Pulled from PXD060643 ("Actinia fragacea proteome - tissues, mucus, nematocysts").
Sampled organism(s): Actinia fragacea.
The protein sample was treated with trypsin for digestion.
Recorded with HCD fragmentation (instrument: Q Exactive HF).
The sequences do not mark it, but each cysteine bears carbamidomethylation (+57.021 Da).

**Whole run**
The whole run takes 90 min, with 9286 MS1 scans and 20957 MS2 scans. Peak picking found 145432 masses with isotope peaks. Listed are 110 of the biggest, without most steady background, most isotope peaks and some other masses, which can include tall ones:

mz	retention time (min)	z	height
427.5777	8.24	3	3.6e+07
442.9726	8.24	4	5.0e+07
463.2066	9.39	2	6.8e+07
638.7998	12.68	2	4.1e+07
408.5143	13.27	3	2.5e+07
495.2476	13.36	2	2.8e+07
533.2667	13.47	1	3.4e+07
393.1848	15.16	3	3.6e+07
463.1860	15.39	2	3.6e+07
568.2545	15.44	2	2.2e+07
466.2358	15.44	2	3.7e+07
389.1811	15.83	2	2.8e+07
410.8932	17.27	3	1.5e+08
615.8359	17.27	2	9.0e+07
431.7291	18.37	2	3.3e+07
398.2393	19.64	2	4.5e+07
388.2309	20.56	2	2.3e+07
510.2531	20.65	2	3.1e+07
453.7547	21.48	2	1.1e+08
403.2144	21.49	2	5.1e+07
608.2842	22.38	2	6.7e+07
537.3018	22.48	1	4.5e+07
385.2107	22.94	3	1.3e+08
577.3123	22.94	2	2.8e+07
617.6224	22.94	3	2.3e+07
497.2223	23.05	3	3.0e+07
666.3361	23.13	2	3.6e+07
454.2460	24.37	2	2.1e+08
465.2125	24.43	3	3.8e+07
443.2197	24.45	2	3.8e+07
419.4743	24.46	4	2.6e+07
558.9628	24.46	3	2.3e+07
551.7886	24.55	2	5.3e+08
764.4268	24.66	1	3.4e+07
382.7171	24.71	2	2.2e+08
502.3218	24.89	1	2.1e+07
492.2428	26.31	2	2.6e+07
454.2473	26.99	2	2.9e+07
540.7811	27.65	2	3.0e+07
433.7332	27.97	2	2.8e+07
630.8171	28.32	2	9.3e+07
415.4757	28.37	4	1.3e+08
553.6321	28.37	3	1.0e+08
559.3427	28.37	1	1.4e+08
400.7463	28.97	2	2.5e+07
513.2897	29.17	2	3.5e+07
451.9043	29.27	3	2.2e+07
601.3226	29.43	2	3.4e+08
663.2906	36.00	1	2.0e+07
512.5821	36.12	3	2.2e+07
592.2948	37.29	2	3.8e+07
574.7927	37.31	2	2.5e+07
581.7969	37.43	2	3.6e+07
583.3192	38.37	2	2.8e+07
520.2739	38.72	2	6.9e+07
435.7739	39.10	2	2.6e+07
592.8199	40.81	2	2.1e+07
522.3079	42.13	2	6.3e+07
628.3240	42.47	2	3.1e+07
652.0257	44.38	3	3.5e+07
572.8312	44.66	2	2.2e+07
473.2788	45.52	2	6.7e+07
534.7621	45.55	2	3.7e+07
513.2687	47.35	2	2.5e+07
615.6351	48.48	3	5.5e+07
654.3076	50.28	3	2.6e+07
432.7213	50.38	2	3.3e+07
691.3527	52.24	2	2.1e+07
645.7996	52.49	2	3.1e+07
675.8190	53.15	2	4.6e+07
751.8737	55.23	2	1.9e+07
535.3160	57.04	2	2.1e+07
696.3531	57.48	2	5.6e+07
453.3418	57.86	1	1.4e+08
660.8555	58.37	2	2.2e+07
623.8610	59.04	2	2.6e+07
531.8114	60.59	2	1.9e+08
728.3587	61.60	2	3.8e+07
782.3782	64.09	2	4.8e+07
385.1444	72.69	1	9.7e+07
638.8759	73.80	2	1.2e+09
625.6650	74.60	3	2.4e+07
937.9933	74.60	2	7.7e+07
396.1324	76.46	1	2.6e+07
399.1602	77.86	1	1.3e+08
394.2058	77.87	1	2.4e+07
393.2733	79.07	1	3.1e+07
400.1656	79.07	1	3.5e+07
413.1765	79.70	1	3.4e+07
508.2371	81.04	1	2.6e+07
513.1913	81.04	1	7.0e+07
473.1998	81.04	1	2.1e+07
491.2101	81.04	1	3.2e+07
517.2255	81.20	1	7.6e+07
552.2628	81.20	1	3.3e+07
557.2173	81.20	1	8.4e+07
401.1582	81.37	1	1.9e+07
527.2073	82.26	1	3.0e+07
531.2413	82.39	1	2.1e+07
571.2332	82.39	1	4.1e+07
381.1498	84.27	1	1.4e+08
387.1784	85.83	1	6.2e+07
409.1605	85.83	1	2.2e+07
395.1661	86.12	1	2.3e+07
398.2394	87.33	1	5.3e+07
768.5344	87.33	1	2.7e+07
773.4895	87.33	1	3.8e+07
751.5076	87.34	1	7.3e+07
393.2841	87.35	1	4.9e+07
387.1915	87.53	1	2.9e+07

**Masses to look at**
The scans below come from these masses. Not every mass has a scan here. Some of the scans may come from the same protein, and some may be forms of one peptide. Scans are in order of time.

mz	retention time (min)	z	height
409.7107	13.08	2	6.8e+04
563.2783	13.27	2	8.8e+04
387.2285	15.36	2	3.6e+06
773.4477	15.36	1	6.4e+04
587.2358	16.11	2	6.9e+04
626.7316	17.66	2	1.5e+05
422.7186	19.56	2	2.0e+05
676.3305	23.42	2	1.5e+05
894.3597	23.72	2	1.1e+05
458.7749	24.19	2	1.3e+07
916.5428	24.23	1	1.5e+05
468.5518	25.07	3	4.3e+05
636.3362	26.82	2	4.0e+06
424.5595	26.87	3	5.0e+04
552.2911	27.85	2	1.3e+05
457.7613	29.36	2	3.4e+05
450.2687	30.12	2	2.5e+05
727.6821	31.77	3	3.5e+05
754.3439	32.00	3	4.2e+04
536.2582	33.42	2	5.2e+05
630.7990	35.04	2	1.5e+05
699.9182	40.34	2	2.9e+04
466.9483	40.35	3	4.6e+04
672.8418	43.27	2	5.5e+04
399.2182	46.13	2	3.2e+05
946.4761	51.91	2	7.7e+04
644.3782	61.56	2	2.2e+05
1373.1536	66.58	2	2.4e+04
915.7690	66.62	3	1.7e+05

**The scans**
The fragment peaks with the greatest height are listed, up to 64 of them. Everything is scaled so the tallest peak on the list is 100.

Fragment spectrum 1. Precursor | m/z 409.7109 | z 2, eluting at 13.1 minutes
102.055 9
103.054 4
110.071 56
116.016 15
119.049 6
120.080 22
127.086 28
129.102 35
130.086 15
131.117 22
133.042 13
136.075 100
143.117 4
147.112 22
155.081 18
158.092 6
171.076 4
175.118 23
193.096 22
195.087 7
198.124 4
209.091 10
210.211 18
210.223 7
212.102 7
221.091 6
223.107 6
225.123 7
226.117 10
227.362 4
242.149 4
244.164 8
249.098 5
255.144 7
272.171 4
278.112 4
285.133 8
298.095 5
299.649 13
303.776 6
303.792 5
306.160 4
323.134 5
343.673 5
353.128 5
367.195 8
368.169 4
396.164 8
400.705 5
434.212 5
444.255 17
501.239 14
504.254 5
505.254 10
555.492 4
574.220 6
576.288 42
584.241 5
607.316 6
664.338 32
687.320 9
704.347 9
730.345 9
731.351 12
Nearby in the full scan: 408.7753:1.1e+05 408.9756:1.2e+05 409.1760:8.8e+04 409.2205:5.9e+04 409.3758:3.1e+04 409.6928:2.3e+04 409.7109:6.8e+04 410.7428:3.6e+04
Leading candidate: GPGYATPR (confidence 98%)
Peaks accounted for:
* 175.118 = y1+
* 272.171 = y2+
* 444.255 = y4+
* 607.316 = y5+
* 664.338 = y6+
* 155.081 = b2+
* 212.102 = b3+
* 158.092 = y1-NH3+
* 255.144 = y2-NH3+
* 127.086 = a2+
* 400.705 = precursor-H2O++
* 136.075 = immonium Y

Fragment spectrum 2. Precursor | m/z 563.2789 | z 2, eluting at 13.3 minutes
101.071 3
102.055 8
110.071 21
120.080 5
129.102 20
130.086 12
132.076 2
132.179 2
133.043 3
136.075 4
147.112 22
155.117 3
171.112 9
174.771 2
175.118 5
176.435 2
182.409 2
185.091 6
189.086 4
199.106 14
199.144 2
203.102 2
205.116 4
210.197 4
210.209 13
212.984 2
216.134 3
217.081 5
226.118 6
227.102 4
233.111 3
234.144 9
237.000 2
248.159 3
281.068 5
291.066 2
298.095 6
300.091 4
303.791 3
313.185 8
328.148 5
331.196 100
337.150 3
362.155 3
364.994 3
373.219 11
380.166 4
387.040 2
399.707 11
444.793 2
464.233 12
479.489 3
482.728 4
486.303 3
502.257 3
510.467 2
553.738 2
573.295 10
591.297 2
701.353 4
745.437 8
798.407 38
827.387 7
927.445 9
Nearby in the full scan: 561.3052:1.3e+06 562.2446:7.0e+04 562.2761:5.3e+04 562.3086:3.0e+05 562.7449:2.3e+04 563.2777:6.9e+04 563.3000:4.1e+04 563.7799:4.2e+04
Leading candidate: TPEPQAEPTR (confidence 99%)
Peaks accounted for:
* 175.118 = y1+
* 373.219 = y3+
* 502.257 = y4+
* 573.295 = y5+
* 701.353 = y6+
* 798.407 = y7+
* 399.707 = y7++
* 927.445 = y8+
* 199.106 = b2+
* 328.148 = b3+
* 171.112 = a2+
* 101.071 = immonium Q
* 102.055 = immonium E

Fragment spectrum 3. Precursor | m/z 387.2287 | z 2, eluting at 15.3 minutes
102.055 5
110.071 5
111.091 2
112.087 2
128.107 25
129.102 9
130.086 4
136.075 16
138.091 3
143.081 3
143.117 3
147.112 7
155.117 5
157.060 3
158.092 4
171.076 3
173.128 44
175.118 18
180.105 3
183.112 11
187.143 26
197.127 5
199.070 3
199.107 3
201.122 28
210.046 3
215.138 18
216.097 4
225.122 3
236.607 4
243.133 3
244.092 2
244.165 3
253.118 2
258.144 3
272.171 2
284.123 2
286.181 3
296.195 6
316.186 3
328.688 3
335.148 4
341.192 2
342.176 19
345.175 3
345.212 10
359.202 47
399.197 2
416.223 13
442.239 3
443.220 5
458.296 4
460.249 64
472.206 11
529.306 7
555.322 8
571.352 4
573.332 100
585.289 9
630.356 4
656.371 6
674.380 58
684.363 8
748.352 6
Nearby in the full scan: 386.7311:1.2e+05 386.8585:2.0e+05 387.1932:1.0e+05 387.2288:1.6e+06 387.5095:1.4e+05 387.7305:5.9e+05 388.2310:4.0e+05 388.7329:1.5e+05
Leading candidate: VTITPSR (confidence 99%)
Peaks accounted for:
* 175.118 = y1+
* 359.202 = y3+
* 460.249 = y4+
* 573.332 = y5+
* 674.380 = y6+
* 201.122 = b2+
* 158.092 = y1-NH3+
* 341.192 = y3-H2O+
* 342.176 = y3-NH3+
* 442.239 = y4-H2O+
* 443.220 = y4-NH3+
* 555.322 = y5-H2O+
* 656.371 = y6-H2O+
* 328.688 = y6-H2O++
* 183.112 = b2-H2O+
* 296.195 = b3-H2O+
* 173.128 = a2+
* 187.143 = int(TI-CO)
* 197.127 = int(TI-H2O)
* 199.107 = int(TP)
* 215.138 = int(TI)
* 316.186 = int(TIT)
* 112.087 = immonium R-NH3

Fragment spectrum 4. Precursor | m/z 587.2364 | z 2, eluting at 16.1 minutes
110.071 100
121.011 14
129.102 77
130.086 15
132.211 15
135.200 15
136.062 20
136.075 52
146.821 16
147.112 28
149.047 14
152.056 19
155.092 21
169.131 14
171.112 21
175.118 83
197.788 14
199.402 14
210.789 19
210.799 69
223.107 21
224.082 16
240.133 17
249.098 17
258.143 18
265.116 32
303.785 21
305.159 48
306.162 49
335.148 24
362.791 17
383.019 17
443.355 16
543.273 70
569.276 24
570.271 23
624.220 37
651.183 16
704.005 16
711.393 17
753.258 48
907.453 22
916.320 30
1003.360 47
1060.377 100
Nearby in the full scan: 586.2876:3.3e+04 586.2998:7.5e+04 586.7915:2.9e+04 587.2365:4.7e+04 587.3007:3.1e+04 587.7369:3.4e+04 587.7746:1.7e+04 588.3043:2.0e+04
Leading candidate: IGSYECECR (confidence 99%)
Peaks accounted for:
* 175.118 = y1+
* 335.148 = y2+
* 624.220 = y4+
* 753.258 = y5+
* 916.320 = y6+
* 1003.360 = y7+
* 1060.377 = y8+
* 171.112 = b2+
* 258.143 = b3+
* 240.133 = b3-H2O+
* 136.075 = immonium Y

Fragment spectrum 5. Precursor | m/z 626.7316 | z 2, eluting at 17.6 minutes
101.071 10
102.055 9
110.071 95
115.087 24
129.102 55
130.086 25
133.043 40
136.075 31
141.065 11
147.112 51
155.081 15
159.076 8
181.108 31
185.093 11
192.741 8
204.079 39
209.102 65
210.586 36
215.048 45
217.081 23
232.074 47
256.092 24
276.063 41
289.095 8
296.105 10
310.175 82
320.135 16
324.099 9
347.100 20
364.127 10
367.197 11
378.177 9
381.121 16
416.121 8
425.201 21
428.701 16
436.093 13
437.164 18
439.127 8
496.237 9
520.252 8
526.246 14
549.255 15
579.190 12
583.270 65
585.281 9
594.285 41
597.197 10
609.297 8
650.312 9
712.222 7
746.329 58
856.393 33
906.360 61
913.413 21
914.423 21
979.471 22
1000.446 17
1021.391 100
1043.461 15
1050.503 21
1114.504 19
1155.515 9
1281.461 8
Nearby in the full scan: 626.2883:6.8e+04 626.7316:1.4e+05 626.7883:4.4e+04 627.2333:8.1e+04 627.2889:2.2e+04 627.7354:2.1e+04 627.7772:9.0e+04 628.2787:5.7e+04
Leading candidate: ACDCYGTDYK (confidence 99%)
Peaks accounted for:
* 147.112 = y1+
* 310.175 = y2+
* 425.201 = y3+
* 526.246 = y4+
* 583.270 = y5+
* 746.329 = y6+
* 906.360 = y7+
* 1021.391 = y8+
* 232.074 = b2+
* 347.100 = b3+
* 129.102 = y1-H2O+
* 130.086 = y1-NH3+
* 204.079 = a2+
* 381.121 = int(CYG)
* 436.093 = int(CDC)
* 437.164 = int(YGTD)
* 439.127 = int(DCY)
* 133.043 = immonium C(cam)
* 136.075 = immonium Y

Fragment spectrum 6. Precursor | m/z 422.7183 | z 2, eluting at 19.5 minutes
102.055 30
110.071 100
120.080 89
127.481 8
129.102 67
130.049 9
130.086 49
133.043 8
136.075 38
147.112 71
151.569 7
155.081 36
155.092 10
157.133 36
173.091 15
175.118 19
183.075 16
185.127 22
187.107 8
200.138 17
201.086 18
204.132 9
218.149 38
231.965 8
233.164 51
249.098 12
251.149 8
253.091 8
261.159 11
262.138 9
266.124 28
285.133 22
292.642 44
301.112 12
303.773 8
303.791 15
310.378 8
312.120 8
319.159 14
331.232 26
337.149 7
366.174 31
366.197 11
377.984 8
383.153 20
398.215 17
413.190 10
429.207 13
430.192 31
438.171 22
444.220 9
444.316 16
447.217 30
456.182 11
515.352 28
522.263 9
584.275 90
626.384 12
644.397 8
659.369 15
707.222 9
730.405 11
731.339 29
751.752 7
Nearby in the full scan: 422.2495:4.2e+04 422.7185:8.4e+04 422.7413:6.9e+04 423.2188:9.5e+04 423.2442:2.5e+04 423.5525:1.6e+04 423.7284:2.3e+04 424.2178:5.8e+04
Leading candidate: LFHQGDK (confidence 99%)
Peaks accounted for:
* 147.112 = y1+
* 262.138 = y2+
* 319.159 = y3+
* 447.217 = y4+
* 584.275 = y5+
* 292.642 = y5++
* 731.339 = y6+
* 366.174 = y6++
* 261.159 = b2+
* 398.215 = b3+
* 129.102 = y1-H2O+
* 130.086 = y1-NH3+
* 429.207 = y4-H2O+
* 430.192 = y4-NH3+
* 233.164 = a2+
* 266.124 = int(HQ)
* 285.133 = int(FH)
* 301.112 = int(QGD)
* 413.190 = int(FHQ)
* 438.171 = int(HQGD)
* 110.071 = immonium H
* 120.080 = immonium F

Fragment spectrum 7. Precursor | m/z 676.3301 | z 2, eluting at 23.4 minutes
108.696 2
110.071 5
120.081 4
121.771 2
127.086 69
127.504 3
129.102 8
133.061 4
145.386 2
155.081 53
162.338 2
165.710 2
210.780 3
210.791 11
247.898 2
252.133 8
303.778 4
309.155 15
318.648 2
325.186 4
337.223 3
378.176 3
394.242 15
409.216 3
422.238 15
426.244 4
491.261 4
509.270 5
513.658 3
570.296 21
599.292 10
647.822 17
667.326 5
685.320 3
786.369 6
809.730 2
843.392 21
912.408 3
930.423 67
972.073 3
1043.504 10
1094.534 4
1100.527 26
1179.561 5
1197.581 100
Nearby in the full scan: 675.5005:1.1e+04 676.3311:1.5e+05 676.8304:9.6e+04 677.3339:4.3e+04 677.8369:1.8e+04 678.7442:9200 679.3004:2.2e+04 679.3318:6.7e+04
Leading candidate: GPPGISGTDGSPGPR (confidence 99%)
Peaks accounted for:
* 426.244 = y4+
* 570.296 = y6+
* 685.320 = y7+
* 786.369 = y8+
* 843.392 = y9+
* 930.423 = y10+
* 1043.504 = y11+
* 1100.527 = y12+
* 1197.581 = y13+
* 599.292 = y13++
* 647.822 = y14++
* 155.081 = b2+
* 252.133 = b3+
* 309.155 = b4+
* 422.238 = b5+
* 509.270 = b6+
* 409.216 = y4-NH3+
* 912.408 = y10-H2O+
* 1179.561 = y13-H2O+
* 491.261 = b6-H2O+
* 127.086 = a2+
* 394.242 = a5+
* 667.326 = precursor-H2O++

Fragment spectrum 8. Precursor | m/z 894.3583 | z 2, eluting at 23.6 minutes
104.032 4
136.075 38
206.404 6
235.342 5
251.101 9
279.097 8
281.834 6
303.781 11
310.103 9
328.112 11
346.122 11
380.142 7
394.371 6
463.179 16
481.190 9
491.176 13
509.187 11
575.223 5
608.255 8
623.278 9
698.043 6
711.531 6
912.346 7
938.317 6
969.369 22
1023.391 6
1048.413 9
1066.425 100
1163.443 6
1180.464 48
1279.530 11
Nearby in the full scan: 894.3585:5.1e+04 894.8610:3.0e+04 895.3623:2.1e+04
Leading candidate: ETDYVNPGCEGSCATK (confidence 90%)
Peaks accounted for:
* 623.278 = y6+
* 912.346 = y8+
* 969.369 = y9+
* 1066.425 = y10+
* 1180.464 = y11+
* 1279.530 = y12+
* 346.122 = b3+
* 509.187 = b4+
* 608.255 = b5+
* 1048.413 = y10-H2O+
* 1163.443 = y11-NH3+
* 328.112 = b3-H2O+
* 491.176 = b4-H2O+
* 481.190 = a4+
* 251.101 = int(DY-CO)
* 279.097 = int(DY)
* 380.142 = int(TDY)
* 136.075 = immonium Y

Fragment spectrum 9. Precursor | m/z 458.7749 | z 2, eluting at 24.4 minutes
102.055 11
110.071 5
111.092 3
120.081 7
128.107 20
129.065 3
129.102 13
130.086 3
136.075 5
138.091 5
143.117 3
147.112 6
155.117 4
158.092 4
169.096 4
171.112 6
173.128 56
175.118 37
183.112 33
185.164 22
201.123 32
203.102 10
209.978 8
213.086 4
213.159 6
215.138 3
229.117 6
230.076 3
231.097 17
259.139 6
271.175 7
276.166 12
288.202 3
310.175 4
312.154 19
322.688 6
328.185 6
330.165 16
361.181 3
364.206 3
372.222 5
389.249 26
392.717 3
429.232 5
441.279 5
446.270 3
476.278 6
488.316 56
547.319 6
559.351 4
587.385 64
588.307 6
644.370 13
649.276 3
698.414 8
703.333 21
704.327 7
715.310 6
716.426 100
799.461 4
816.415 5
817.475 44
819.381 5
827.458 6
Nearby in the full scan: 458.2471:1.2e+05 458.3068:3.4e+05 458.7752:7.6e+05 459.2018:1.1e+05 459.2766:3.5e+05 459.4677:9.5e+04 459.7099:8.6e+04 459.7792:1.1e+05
Leading candidate: VTEVVITR (confidence 99%)
Peaks accounted for:
* 175.118 = y1+
* 276.166 = y2+
* 389.249 = y3+
* 488.316 = y4+
* 587.385 = y5+
* 716.426 = y6+
* 817.475 = y7+
* 201.123 = b2+
* 330.165 = b3+
* 429.232 = b4+
* 158.092 = y1-NH3+
* 259.139 = y2-NH3+
* 372.222 = y3-NH3+
* 698.414 = y6-H2O+
* 799.461 = y7-H2O+
* 183.112 = b2-H2O+
* 312.154 = b3-H2O+
* 173.128 = a2+
* 185.164 = int(VI-CO)
* 203.102 = int(TE-CO)
* 213.086 = int(TE-H2O)
* 213.159 = int(VI)
* 215.138 = int(IT)
* 229.117 = int(EV)
* 231.097 = int(TE)
* 310.175 = int(EVV-H2O)
* 328.185 = int(EVV)
* 102.055 = immonium E

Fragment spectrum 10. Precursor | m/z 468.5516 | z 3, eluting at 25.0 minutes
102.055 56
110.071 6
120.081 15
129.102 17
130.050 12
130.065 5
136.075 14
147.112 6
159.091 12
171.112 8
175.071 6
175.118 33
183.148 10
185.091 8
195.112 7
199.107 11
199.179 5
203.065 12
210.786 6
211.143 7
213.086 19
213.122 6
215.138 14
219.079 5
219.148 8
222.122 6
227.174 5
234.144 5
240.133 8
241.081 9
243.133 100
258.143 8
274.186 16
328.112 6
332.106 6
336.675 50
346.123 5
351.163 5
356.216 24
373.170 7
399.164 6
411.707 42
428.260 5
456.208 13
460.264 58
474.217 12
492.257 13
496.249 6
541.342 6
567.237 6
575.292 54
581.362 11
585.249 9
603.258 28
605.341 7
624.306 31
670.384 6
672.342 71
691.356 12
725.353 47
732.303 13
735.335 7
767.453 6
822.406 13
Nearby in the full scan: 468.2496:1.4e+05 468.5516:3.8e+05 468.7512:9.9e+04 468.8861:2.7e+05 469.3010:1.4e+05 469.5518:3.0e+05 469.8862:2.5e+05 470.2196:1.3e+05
Leading candidate: KEDTEEPDWVR (confidence 99%)
Peaks accounted for:
* 175.118 = y1+
* 274.186 = y2+
* 460.264 = y3+
* 575.292 = y4+
* 672.342 = y5+
* 336.675 = y5++
* 258.143 = b2+
* 373.170 = b3+
* 474.217 = b4+
* 603.258 = b5+
* 732.303 = b6+
* 222.122 = y3-NH3++
* 240.133 = b2-H2O+
* 456.208 = b4-H2O+
* 585.249 = b5-H2O+
* 328.112 = int(EDT-H2O)
* 346.123 = int(EDT)
* 399.164 = int(PDW)
* 102.055 = immonium E
* 159.091 = immonium W

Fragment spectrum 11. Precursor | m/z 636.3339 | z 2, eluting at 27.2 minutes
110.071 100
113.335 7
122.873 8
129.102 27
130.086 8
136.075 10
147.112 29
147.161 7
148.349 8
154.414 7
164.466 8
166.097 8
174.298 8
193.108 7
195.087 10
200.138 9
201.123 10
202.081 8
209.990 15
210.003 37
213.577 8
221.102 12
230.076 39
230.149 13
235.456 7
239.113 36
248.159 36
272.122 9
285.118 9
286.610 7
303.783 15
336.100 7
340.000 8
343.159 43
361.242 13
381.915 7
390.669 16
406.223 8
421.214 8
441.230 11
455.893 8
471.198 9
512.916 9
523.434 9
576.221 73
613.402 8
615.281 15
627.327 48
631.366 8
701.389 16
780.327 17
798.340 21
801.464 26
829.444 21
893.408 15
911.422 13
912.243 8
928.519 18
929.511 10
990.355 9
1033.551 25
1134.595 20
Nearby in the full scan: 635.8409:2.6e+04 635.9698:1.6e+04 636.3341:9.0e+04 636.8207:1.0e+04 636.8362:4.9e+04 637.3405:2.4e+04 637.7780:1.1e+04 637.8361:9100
Leading candidate: HTTMPTEIITK (confidence 99%)
Peaks accounted for:
* 147.112 = y1+
* 248.159 = y2+
* 361.242 = y3+
* 801.464 = y7+
* 1033.551 = y9+
* 1134.595 = y10+
* 239.113 = b2+
* 471.198 = b4+
* 798.340 = b7+
* 911.422 = b8+
* 129.102 = y1-H2O+
* 130.086 = y1-NH3+
* 230.149 = y2-H2O+
* 221.102 = b2-H2O+
* 780.327 = b7-H2O+
* 390.669 = b7-H2O++
* 893.408 = b8-H2O+
* 627.327 = precursor-H2O++
* 441.230 = int(PTEI)
* 110.071 = immonium H

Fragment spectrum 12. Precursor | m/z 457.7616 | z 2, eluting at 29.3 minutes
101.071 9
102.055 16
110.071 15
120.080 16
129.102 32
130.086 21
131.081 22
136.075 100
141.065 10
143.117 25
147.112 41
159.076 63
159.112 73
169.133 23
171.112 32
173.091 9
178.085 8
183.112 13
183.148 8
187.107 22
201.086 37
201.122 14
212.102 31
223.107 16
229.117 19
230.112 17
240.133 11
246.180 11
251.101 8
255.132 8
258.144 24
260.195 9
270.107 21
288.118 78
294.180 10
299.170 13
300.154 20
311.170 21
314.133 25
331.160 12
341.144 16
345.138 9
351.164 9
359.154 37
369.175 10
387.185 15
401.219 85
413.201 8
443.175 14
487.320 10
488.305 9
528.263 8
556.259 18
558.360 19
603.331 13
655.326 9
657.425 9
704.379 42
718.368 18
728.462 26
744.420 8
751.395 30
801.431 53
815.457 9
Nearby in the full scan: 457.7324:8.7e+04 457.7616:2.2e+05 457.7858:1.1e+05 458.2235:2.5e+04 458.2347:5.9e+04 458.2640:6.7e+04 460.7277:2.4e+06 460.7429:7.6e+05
Leading candidate: IPTDELVK (confidence 99%)
Peaks accounted for:
* 147.112 = y1+
* 246.180 = y2+
* 488.305 = y4+
* 603.331 = y5+
* 704.379 = y6+
* 801.431 = y7+
* 401.219 = y7++
* 556.259 = b5+
* 129.102 = y1-H2O+
* 130.086 = y1-NH3+
* 294.180 = b3-H2O+
* 183.148 = a2+
* 528.263 = a5+
* 314.133 = int(PTD)
* 443.175 = int(PTDE)
* 655.326 = int(PTDELV)
* 102.055 = immonium E
Likely co-fragmented peptide: SVAVAGAVIK, charge 2, m/z 457.79; its peaks: b2+ 187.107, b3+ 258.144, y2+ 260.195, y5+ 487.320, y6+ 558.360, y7+ 657.425, y8+ 728.462

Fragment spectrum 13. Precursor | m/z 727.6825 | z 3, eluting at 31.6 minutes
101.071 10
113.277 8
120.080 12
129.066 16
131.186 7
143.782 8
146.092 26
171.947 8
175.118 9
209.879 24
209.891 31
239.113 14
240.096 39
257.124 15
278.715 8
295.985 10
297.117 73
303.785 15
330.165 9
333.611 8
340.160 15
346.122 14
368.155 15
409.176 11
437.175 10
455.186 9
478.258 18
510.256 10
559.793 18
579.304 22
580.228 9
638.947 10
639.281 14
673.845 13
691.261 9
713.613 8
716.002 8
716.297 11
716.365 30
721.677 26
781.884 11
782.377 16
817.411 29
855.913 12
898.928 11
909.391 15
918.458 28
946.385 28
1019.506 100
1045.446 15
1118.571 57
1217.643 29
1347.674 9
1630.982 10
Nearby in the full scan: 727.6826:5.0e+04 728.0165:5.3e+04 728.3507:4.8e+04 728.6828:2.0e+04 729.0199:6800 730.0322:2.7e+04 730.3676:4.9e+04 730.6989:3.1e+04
Leading candidate: QQGASFDTEVVTTTHTTTTR (confidence 99%)
Peaks accounted for:
* 175.118 = y1+
* 478.258 = y4+
* 579.304 = y5+
* 716.365 = y6+
* 817.411 = y7+
* 918.458 = y8+
* 1019.506 = y9+
* 510.256 = y9++
* 1118.571 = y10+
* 559.793 = y10++
* 1217.643 = y11+
* 673.845 = y12++
* 781.884 = y14++
* 898.928 = y16++
* 257.124 = b2+
* 239.113 = b2-H2O+
* 240.096 = b2-NH3+
* 297.117 = b3-NH3+
* 368.155 = b4-NH3+
* 455.186 = b5-NH3+
* 716.297 = b7-H2O+
* 946.385 = b9-H2O+
* 1045.446 = b10-H2O+
* 101.071 = a1+
* 721.677 = precursor-H2O+++
* 129.066 = int(GA)
* 330.165 = int(TEV)
* 340.160 = int(TTH)
* 346.122 = int(DTE)
* 120.080 = immonium F

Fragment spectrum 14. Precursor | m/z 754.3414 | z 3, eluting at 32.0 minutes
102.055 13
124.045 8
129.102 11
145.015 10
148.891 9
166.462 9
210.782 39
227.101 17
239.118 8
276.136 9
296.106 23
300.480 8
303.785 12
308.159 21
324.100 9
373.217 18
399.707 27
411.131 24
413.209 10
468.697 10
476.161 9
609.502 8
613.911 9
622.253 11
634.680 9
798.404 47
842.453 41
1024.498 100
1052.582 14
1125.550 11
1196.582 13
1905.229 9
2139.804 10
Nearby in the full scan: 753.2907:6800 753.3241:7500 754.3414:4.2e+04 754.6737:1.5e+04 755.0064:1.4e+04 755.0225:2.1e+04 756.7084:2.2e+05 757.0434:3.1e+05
Compared with scan 2, this peptide measures about 1135.46 Da heavier. Recurring here: that scan's y3+, y7+ and y7++.
Leading candidate: CYSPAGSNVEATPEPQAEPTR (confidence 90%)
Peaks accounted for:
* 373.217 = y3+
* 798.404 = y7+
* 399.707 = y7++
* 1024.498 = y9+
* 1125.550 = y10+
* 1196.582 = y11+
* 324.100 = b2+
* 411.131 = b3+
* 296.106 = a2+
* 227.101 = int(PE)
* 102.055 = immonium E

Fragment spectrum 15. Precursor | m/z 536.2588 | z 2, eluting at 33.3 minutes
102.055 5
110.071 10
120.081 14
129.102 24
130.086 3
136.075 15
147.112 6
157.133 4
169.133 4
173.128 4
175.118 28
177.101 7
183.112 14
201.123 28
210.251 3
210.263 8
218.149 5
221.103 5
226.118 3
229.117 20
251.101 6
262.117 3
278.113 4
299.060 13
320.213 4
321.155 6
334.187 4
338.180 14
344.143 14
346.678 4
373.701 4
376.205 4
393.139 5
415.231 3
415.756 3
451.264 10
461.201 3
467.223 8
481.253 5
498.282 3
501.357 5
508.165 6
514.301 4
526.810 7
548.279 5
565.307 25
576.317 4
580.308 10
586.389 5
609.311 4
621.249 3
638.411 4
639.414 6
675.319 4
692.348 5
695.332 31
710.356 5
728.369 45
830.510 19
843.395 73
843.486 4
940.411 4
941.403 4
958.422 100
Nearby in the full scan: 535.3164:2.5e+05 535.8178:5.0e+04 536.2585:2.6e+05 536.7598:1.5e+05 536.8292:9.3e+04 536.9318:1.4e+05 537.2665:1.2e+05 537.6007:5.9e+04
Leading candidate: IDDYNIYR (confidence 99%)
Peaks accounted for:
* 175.118 = y1+
* 338.180 = y2+
* 451.264 = y3+
* 565.307 = y4+
* 728.369 = y5+
* 843.395 = y6+
* 958.422 = y7+
* 229.117 = b2+
* 344.143 = b3+
* 621.249 = b5+
* 321.155 = y2-NH3+
* 548.279 = y4-NH3+
* 940.411 = y7-H2O+
* 941.403 = y7-NH3+
* 201.123 = a2+
* 278.113 = int(YN)
* 393.139 = int(DYN)
* 508.165 = int(DDYN)
* 136.075 = immonium Y

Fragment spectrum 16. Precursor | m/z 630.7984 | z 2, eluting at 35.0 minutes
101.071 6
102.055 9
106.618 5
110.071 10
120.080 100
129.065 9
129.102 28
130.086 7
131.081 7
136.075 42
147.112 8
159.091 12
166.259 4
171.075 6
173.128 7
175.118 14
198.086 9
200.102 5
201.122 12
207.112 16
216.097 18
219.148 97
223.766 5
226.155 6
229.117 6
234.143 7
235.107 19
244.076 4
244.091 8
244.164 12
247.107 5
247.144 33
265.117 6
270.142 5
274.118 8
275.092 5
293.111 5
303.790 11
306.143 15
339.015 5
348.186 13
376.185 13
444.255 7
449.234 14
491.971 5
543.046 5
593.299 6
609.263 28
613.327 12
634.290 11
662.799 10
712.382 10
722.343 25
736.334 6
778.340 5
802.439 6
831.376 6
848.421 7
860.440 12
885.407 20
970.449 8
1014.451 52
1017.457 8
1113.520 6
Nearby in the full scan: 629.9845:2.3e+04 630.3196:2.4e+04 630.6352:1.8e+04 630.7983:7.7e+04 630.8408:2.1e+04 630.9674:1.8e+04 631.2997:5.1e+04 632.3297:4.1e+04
Leading candidate: FVEYLCTNSK (confidence 99%)
Peaks accounted for:
* 147.112 = y1+
* 234.143 = y2+
* 348.186 = y3+
* 449.234 = y4+
* 609.263 = y5+
* 722.343 = y6+
* 885.407 = y7+
* 1014.451 = y8+
* 1113.520 = y9+
* 247.144 = b2+
* 376.185 = b3+
* 129.102 = y1-H2O+
* 130.086 = y1-NH3+
* 219.148 = a2+
* 198.086 = int(TN-H2O)
* 201.122 = int(VE-CO)
* 216.097 = int(TN)
* 229.117 = int(VE)
* 265.117 = int(EY-CO)
* 274.118 = int(LC)
* 293.111 = int(EY)
* 102.055 = immonium E
* 120.080 = immonium F
* 136.075 = immonium Y

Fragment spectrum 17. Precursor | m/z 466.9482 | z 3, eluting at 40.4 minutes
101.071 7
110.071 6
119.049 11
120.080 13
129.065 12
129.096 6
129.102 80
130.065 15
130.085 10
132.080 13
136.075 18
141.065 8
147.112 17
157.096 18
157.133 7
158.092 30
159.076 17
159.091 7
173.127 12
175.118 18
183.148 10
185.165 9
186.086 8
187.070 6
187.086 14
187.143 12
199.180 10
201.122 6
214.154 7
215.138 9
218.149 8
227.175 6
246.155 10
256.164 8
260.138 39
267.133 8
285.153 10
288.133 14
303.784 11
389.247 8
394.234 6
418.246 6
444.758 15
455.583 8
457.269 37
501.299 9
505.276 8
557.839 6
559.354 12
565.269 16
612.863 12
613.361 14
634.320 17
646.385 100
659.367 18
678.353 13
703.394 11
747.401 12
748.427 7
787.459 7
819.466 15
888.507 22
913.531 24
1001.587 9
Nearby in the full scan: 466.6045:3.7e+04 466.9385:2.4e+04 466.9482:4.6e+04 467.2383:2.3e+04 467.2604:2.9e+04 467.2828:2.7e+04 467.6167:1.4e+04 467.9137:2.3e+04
Leading candidate: GVQLITKEELIR (confidence 99%)
Peaks accounted for:
* 175.118 = y1+
* 659.367 = y5+
* 787.459 = y6+
* 394.234 = y6++
* 888.507 = y7+
* 444.758 = y7++
* 1001.587 = y8+
* 501.299 = y8++
* 557.839 = y9++
* 157.096 = b2+
* 285.153 = b3+
* 612.863 = b11++
* 158.092 = y1-NH3+
* 613.361 = y10-NH3++
* 129.102 = a2+
* 101.071 = immonium Q

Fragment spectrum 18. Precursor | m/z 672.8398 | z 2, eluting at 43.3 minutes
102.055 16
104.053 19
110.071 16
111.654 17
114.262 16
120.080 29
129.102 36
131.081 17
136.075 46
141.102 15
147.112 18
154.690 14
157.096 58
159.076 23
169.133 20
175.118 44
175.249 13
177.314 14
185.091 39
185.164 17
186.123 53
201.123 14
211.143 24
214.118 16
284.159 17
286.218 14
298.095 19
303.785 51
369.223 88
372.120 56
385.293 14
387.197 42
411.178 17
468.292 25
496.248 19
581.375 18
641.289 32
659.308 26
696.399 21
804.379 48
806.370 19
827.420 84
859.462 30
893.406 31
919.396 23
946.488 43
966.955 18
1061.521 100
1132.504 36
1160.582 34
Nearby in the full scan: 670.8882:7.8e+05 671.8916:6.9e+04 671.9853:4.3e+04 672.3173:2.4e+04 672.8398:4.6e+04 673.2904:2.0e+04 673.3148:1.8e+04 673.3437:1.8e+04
Leading candidate: SPVDSYDIVPPR (confidence 99%)
Peaks accounted for:
* 175.118 = y1+
* 369.223 = y3+
* 468.292 = y4+
* 581.375 = y5+
* 696.399 = y6+
* 859.462 = y7+
* 946.488 = y8+
* 1061.521 = y9+
* 1160.582 = y10+
* 185.091 = b2+
* 284.159 = b3+
* 157.096 = a2+
* 136.075 = immonium Y

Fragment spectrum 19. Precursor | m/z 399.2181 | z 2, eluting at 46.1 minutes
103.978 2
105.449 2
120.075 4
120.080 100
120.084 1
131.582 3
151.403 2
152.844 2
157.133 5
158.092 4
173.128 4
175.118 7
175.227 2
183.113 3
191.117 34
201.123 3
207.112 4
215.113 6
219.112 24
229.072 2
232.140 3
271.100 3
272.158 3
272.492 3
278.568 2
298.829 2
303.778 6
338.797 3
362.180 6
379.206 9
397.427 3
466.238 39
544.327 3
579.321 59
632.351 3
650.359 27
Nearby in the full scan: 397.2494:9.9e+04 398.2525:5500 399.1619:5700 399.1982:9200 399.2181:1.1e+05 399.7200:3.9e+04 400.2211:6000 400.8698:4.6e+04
Leading candidate: FALSFGR (confidence 99%)
Peaks accounted for:
* 175.118 = y1+
* 232.140 = y2+
* 379.206 = y3+
* 466.238 = y4+
* 579.321 = y5+
* 650.359 = y6+
* 219.112 = b2+
* 158.092 = y1-NH3+
* 215.113 = y2-NH3+
* 362.180 = y3-NH3+
* 632.351 = y6-H2O+
* 191.117 = a2+
* 173.128 = int(LS-CO)
* 183.113 = int(LS-H2O)
* 201.123 = int(LS)
* 272.158 = int(ALS)
* 120.080 = immonium F

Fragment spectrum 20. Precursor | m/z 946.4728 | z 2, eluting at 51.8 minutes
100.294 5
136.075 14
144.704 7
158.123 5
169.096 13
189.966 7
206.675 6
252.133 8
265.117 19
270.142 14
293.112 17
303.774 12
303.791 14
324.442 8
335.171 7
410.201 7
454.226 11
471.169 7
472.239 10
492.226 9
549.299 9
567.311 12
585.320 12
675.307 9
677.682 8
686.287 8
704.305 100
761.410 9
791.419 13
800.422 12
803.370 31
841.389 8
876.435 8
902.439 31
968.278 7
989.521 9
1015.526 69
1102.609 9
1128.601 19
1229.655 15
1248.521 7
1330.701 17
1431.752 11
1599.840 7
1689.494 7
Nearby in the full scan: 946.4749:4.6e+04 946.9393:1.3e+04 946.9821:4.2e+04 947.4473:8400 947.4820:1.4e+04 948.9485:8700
Leading candidate: YEPATTTIIVVPDEESK (confidence 90%)
Peaks accounted for:
* 492.226 = y4+
* 704.305 = y6+
* 803.370 = y7+
* 902.439 = y8+
* 1015.526 = y9+
* 1128.601 = y10+
* 1229.655 = y11+
* 1330.701 = y12+
* 1431.752 = y13+
* 1599.840 = y15+
* 800.422 = y15++
* 293.112 = b2+
* 686.287 = y6-H2O+
* 791.419 = y15-H2O++
* 265.117 = a2+
* 169.096 = int(PA)
* 252.133 = int(PAT-H2O)
* 270.142 = int(PAT)
* 471.169 = int(PDEE)
* 472.239 = int(PATTT)
* 585.320 = int(PATTTI)
* 136.075 = immonium Y

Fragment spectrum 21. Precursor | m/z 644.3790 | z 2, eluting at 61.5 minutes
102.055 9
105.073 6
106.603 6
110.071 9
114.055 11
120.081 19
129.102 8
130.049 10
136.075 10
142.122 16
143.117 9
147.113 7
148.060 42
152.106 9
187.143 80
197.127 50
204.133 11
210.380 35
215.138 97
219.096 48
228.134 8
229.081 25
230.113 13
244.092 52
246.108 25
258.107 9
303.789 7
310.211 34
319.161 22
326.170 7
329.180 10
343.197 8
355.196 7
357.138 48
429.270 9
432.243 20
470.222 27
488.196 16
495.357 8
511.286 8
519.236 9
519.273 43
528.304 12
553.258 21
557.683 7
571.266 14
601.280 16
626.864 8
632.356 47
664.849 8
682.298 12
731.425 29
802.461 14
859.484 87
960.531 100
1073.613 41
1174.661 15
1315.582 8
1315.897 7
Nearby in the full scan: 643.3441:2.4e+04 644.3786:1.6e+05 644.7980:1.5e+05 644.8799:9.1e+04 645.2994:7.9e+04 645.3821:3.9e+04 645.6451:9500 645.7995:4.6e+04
Leading candidate: LTLTGAVLSLDGK (confidence 99%)
Peaks accounted for:
* 147.113 = y1+
* 204.133 = y2+
* 319.161 = y3+
* 432.243 = y4+
* 519.273 = y5+
* 632.356 = y6+
* 731.425 = y7+
* 802.461 = y8+
* 859.484 = y9+
* 960.531 = y10+
* 1073.613 = y11+
* 1174.661 = y12+
* 215.138 = b2+
* 429.270 = b4+
* 129.102 = y1-H2O+
* 528.304 = y11-H2O++
* 197.127 = b2-H2O+
* 310.211 = b3-H2O+
* 187.143 = a2+
* 228.134 = int(GAV)
* 230.113 = int(TGA)
* 329.180 = int(TGAV)
* 343.197 = int(LTGA)

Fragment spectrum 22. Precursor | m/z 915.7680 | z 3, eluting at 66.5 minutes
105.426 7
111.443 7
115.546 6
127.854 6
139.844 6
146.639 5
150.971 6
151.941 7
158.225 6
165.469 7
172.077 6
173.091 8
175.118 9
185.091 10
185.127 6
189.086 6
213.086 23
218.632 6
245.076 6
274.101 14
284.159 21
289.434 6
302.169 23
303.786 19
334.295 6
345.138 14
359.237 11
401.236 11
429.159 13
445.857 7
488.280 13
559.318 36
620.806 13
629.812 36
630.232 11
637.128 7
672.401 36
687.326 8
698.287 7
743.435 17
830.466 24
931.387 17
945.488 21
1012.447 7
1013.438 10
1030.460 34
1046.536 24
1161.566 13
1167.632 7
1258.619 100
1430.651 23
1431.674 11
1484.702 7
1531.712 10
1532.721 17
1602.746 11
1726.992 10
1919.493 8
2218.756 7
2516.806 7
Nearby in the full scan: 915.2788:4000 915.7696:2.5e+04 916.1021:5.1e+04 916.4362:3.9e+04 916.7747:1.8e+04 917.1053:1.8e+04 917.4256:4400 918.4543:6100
Leading candidate: TSLVDEDGNVIATGDPDTDSAIAEAIR (confidence 99%)
Peaks accounted for:
* 175.118 = y1+
* 359.237 = y3+
* 488.280 = y4+
* 559.318 = y5+
* 672.401 = y6+
* 743.435 = y7+
* 830.466 = y8+
* 945.488 = y9+
* 1046.536 = y10+
* 1161.566 = y11+
* 1258.619 = y12+
* 629.812 = y12++
* 687.326 = y13++
* 1430.651 = y14+
* 1531.712 = y15+
* 1602.746 = y16+
* 189.086 = b2+
* 302.169 = b3+
* 401.236 = b4+
* 931.387 = b9+
* 1030.460 = b10+
* 620.806 = y12-H2O++
* 284.159 = b3-H2O+
* 1012.447 = b10-H2O+
* 1013.438 = b10-NH3+
* 173.091 = int(AT)
* 185.091 = int(DP-CO)
* 185.127 = int(IA)
* 213.086 = int(DP)
* 245.076 = int(DE)
* 274.101 = int(TGD)
* 345.138 = int(ATGD)
* 429.159 = int(DPDT)
* 1532.721 = y15+ isotope

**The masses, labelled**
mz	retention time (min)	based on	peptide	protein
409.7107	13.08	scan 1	GPGYATPR	Methanethiol oxidase (A0A6P8IIG1)
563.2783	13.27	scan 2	TPEPQAEPTR	Band 4.1-like protein 1 (A0A6P8HGD4)
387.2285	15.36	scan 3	VTITPSR	Band 4.1-like protein 1 (A0A6P8HGD4)
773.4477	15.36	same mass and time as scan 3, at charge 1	VTITPSR	Band 4.1-like protein 1 (A0A6P8HGD4)
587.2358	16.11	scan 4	IGSYECECR	Uncharacterized protein LOC116304951 isoform X1 (A0A6P8ITQ4)
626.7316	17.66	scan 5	ACDCYGTDYK	EGF and laminin G domain-containing protein-like (A0A6P8HRT5)
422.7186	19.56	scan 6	LFHQGDK	EGF and laminin G domain-containing protein-like (A0A6P8HRT5)
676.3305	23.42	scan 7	GPPGISGTDGSPGPR	Collagen alpha chain-like (A0A6P8IHH8)
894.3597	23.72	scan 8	ETDYVNPGCEGSCATK	EGF and laminin G domain-containing protein-like (A0A6P8HRT5)
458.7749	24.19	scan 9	VTEVVITR	Band 4.1-like protein 1 (A0A6P8HGD4)
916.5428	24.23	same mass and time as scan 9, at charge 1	VTEVVITR	Band 4.1-like protein 1 (A0A6P8HGD4)
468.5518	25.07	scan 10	KEDTEEPDWVR	Reticulocalbin-3 (A0A6P8HWS6)
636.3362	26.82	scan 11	HTTMPTEIITK	Band 4.1-like protein 1 (A0A6P8HGD4)
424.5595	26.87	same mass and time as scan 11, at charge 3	HTTMPTEIITK	Band 4.1-like protein 1 (A0A6P8HGD4)
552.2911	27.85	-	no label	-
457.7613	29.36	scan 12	IPTDELVK	Reticulocalbin-3 (A0A6P8HWS6)
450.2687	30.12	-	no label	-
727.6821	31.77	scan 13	QQGASFDTEVVTTTHTTTTR	Band 4.1-like protein 1 (A0A6P8HGD4)
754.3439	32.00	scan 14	CYSPAGSNVEATPEPQAEPTR	Band 4.1-like protein 1 (A0A6P8HGD4)
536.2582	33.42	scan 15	IDDYNIYR	EGF and laminin G domain-containing protein-like (A0A6P8HRT5)
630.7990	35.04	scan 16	FVEYLCTNSK	EGF and laminin G domain-containing protein-like (A0A6P8HRT5)
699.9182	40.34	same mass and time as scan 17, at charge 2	GVQLITKEELIR	Band 4.1-like protein 1 (A0A6P8HGD4)
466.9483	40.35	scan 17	GVQLITKEELIR	Band 4.1-like protein 1 (A0A6P8HGD4)
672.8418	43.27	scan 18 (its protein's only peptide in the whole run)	SPVDSYDIVPPR	GRB2-associated-binding protein 1-like isoform X1 (A0A6P8IEY6) (rests on one peptide)
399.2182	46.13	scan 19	FALSFGR	EGF and laminin G domain-containing protein-like (A0A6P8HRT5)
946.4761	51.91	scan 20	YEPATTTIIVVPDEESK	Band 4.1-like protein 1 (A0A6P8HGD4)
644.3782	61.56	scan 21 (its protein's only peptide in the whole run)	LTLTGAVLSLDGK	hydroxymethylbilane synthase (A0A6P8HTS0) (rests on one peptide)
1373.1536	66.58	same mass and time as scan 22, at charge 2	TSLVDEDGNVIATGDPDTDSAIAEAIR	Band 4.1-like protein 1 (A0A6P8HGD4)
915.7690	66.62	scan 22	TSLVDEDGNVIATGDPDTDSAIAEAIR	Band 4.1-like protein 1 (A0A6P8HGD4)

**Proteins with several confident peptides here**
- Scans 2, 3, 9, 11, 13, 14, 17, 20 and 22: 9 peptides of Band 4.1-like protein 1 (LOC116288924, A0A6P8HGD4, Actinia tenebrosa). These scans cover residues 363-379, 635-667, 703-709, 825-835, 857-876, 888-914 and 925-932 of its 938 residues.
- Scans 5, 6, 8, 15, 16 and 19: 6 peptides of EGF and laminin G domain-containing protein-like (LOC116295432, A0A6P8HRT5, Actinia tenebrosa). These scans cover residues 88-94, 402-411, 525-534, 681-687, 807-822 and 832-839 of its 1158 residues.
- Scans 10 and 12: 2 peptides of Reticulocalbin-3 (LOC116296008, A0A6P8HWS6, Actinia tenebrosa). These scans cover residues 127-134 and 242-252 of its 337 residues.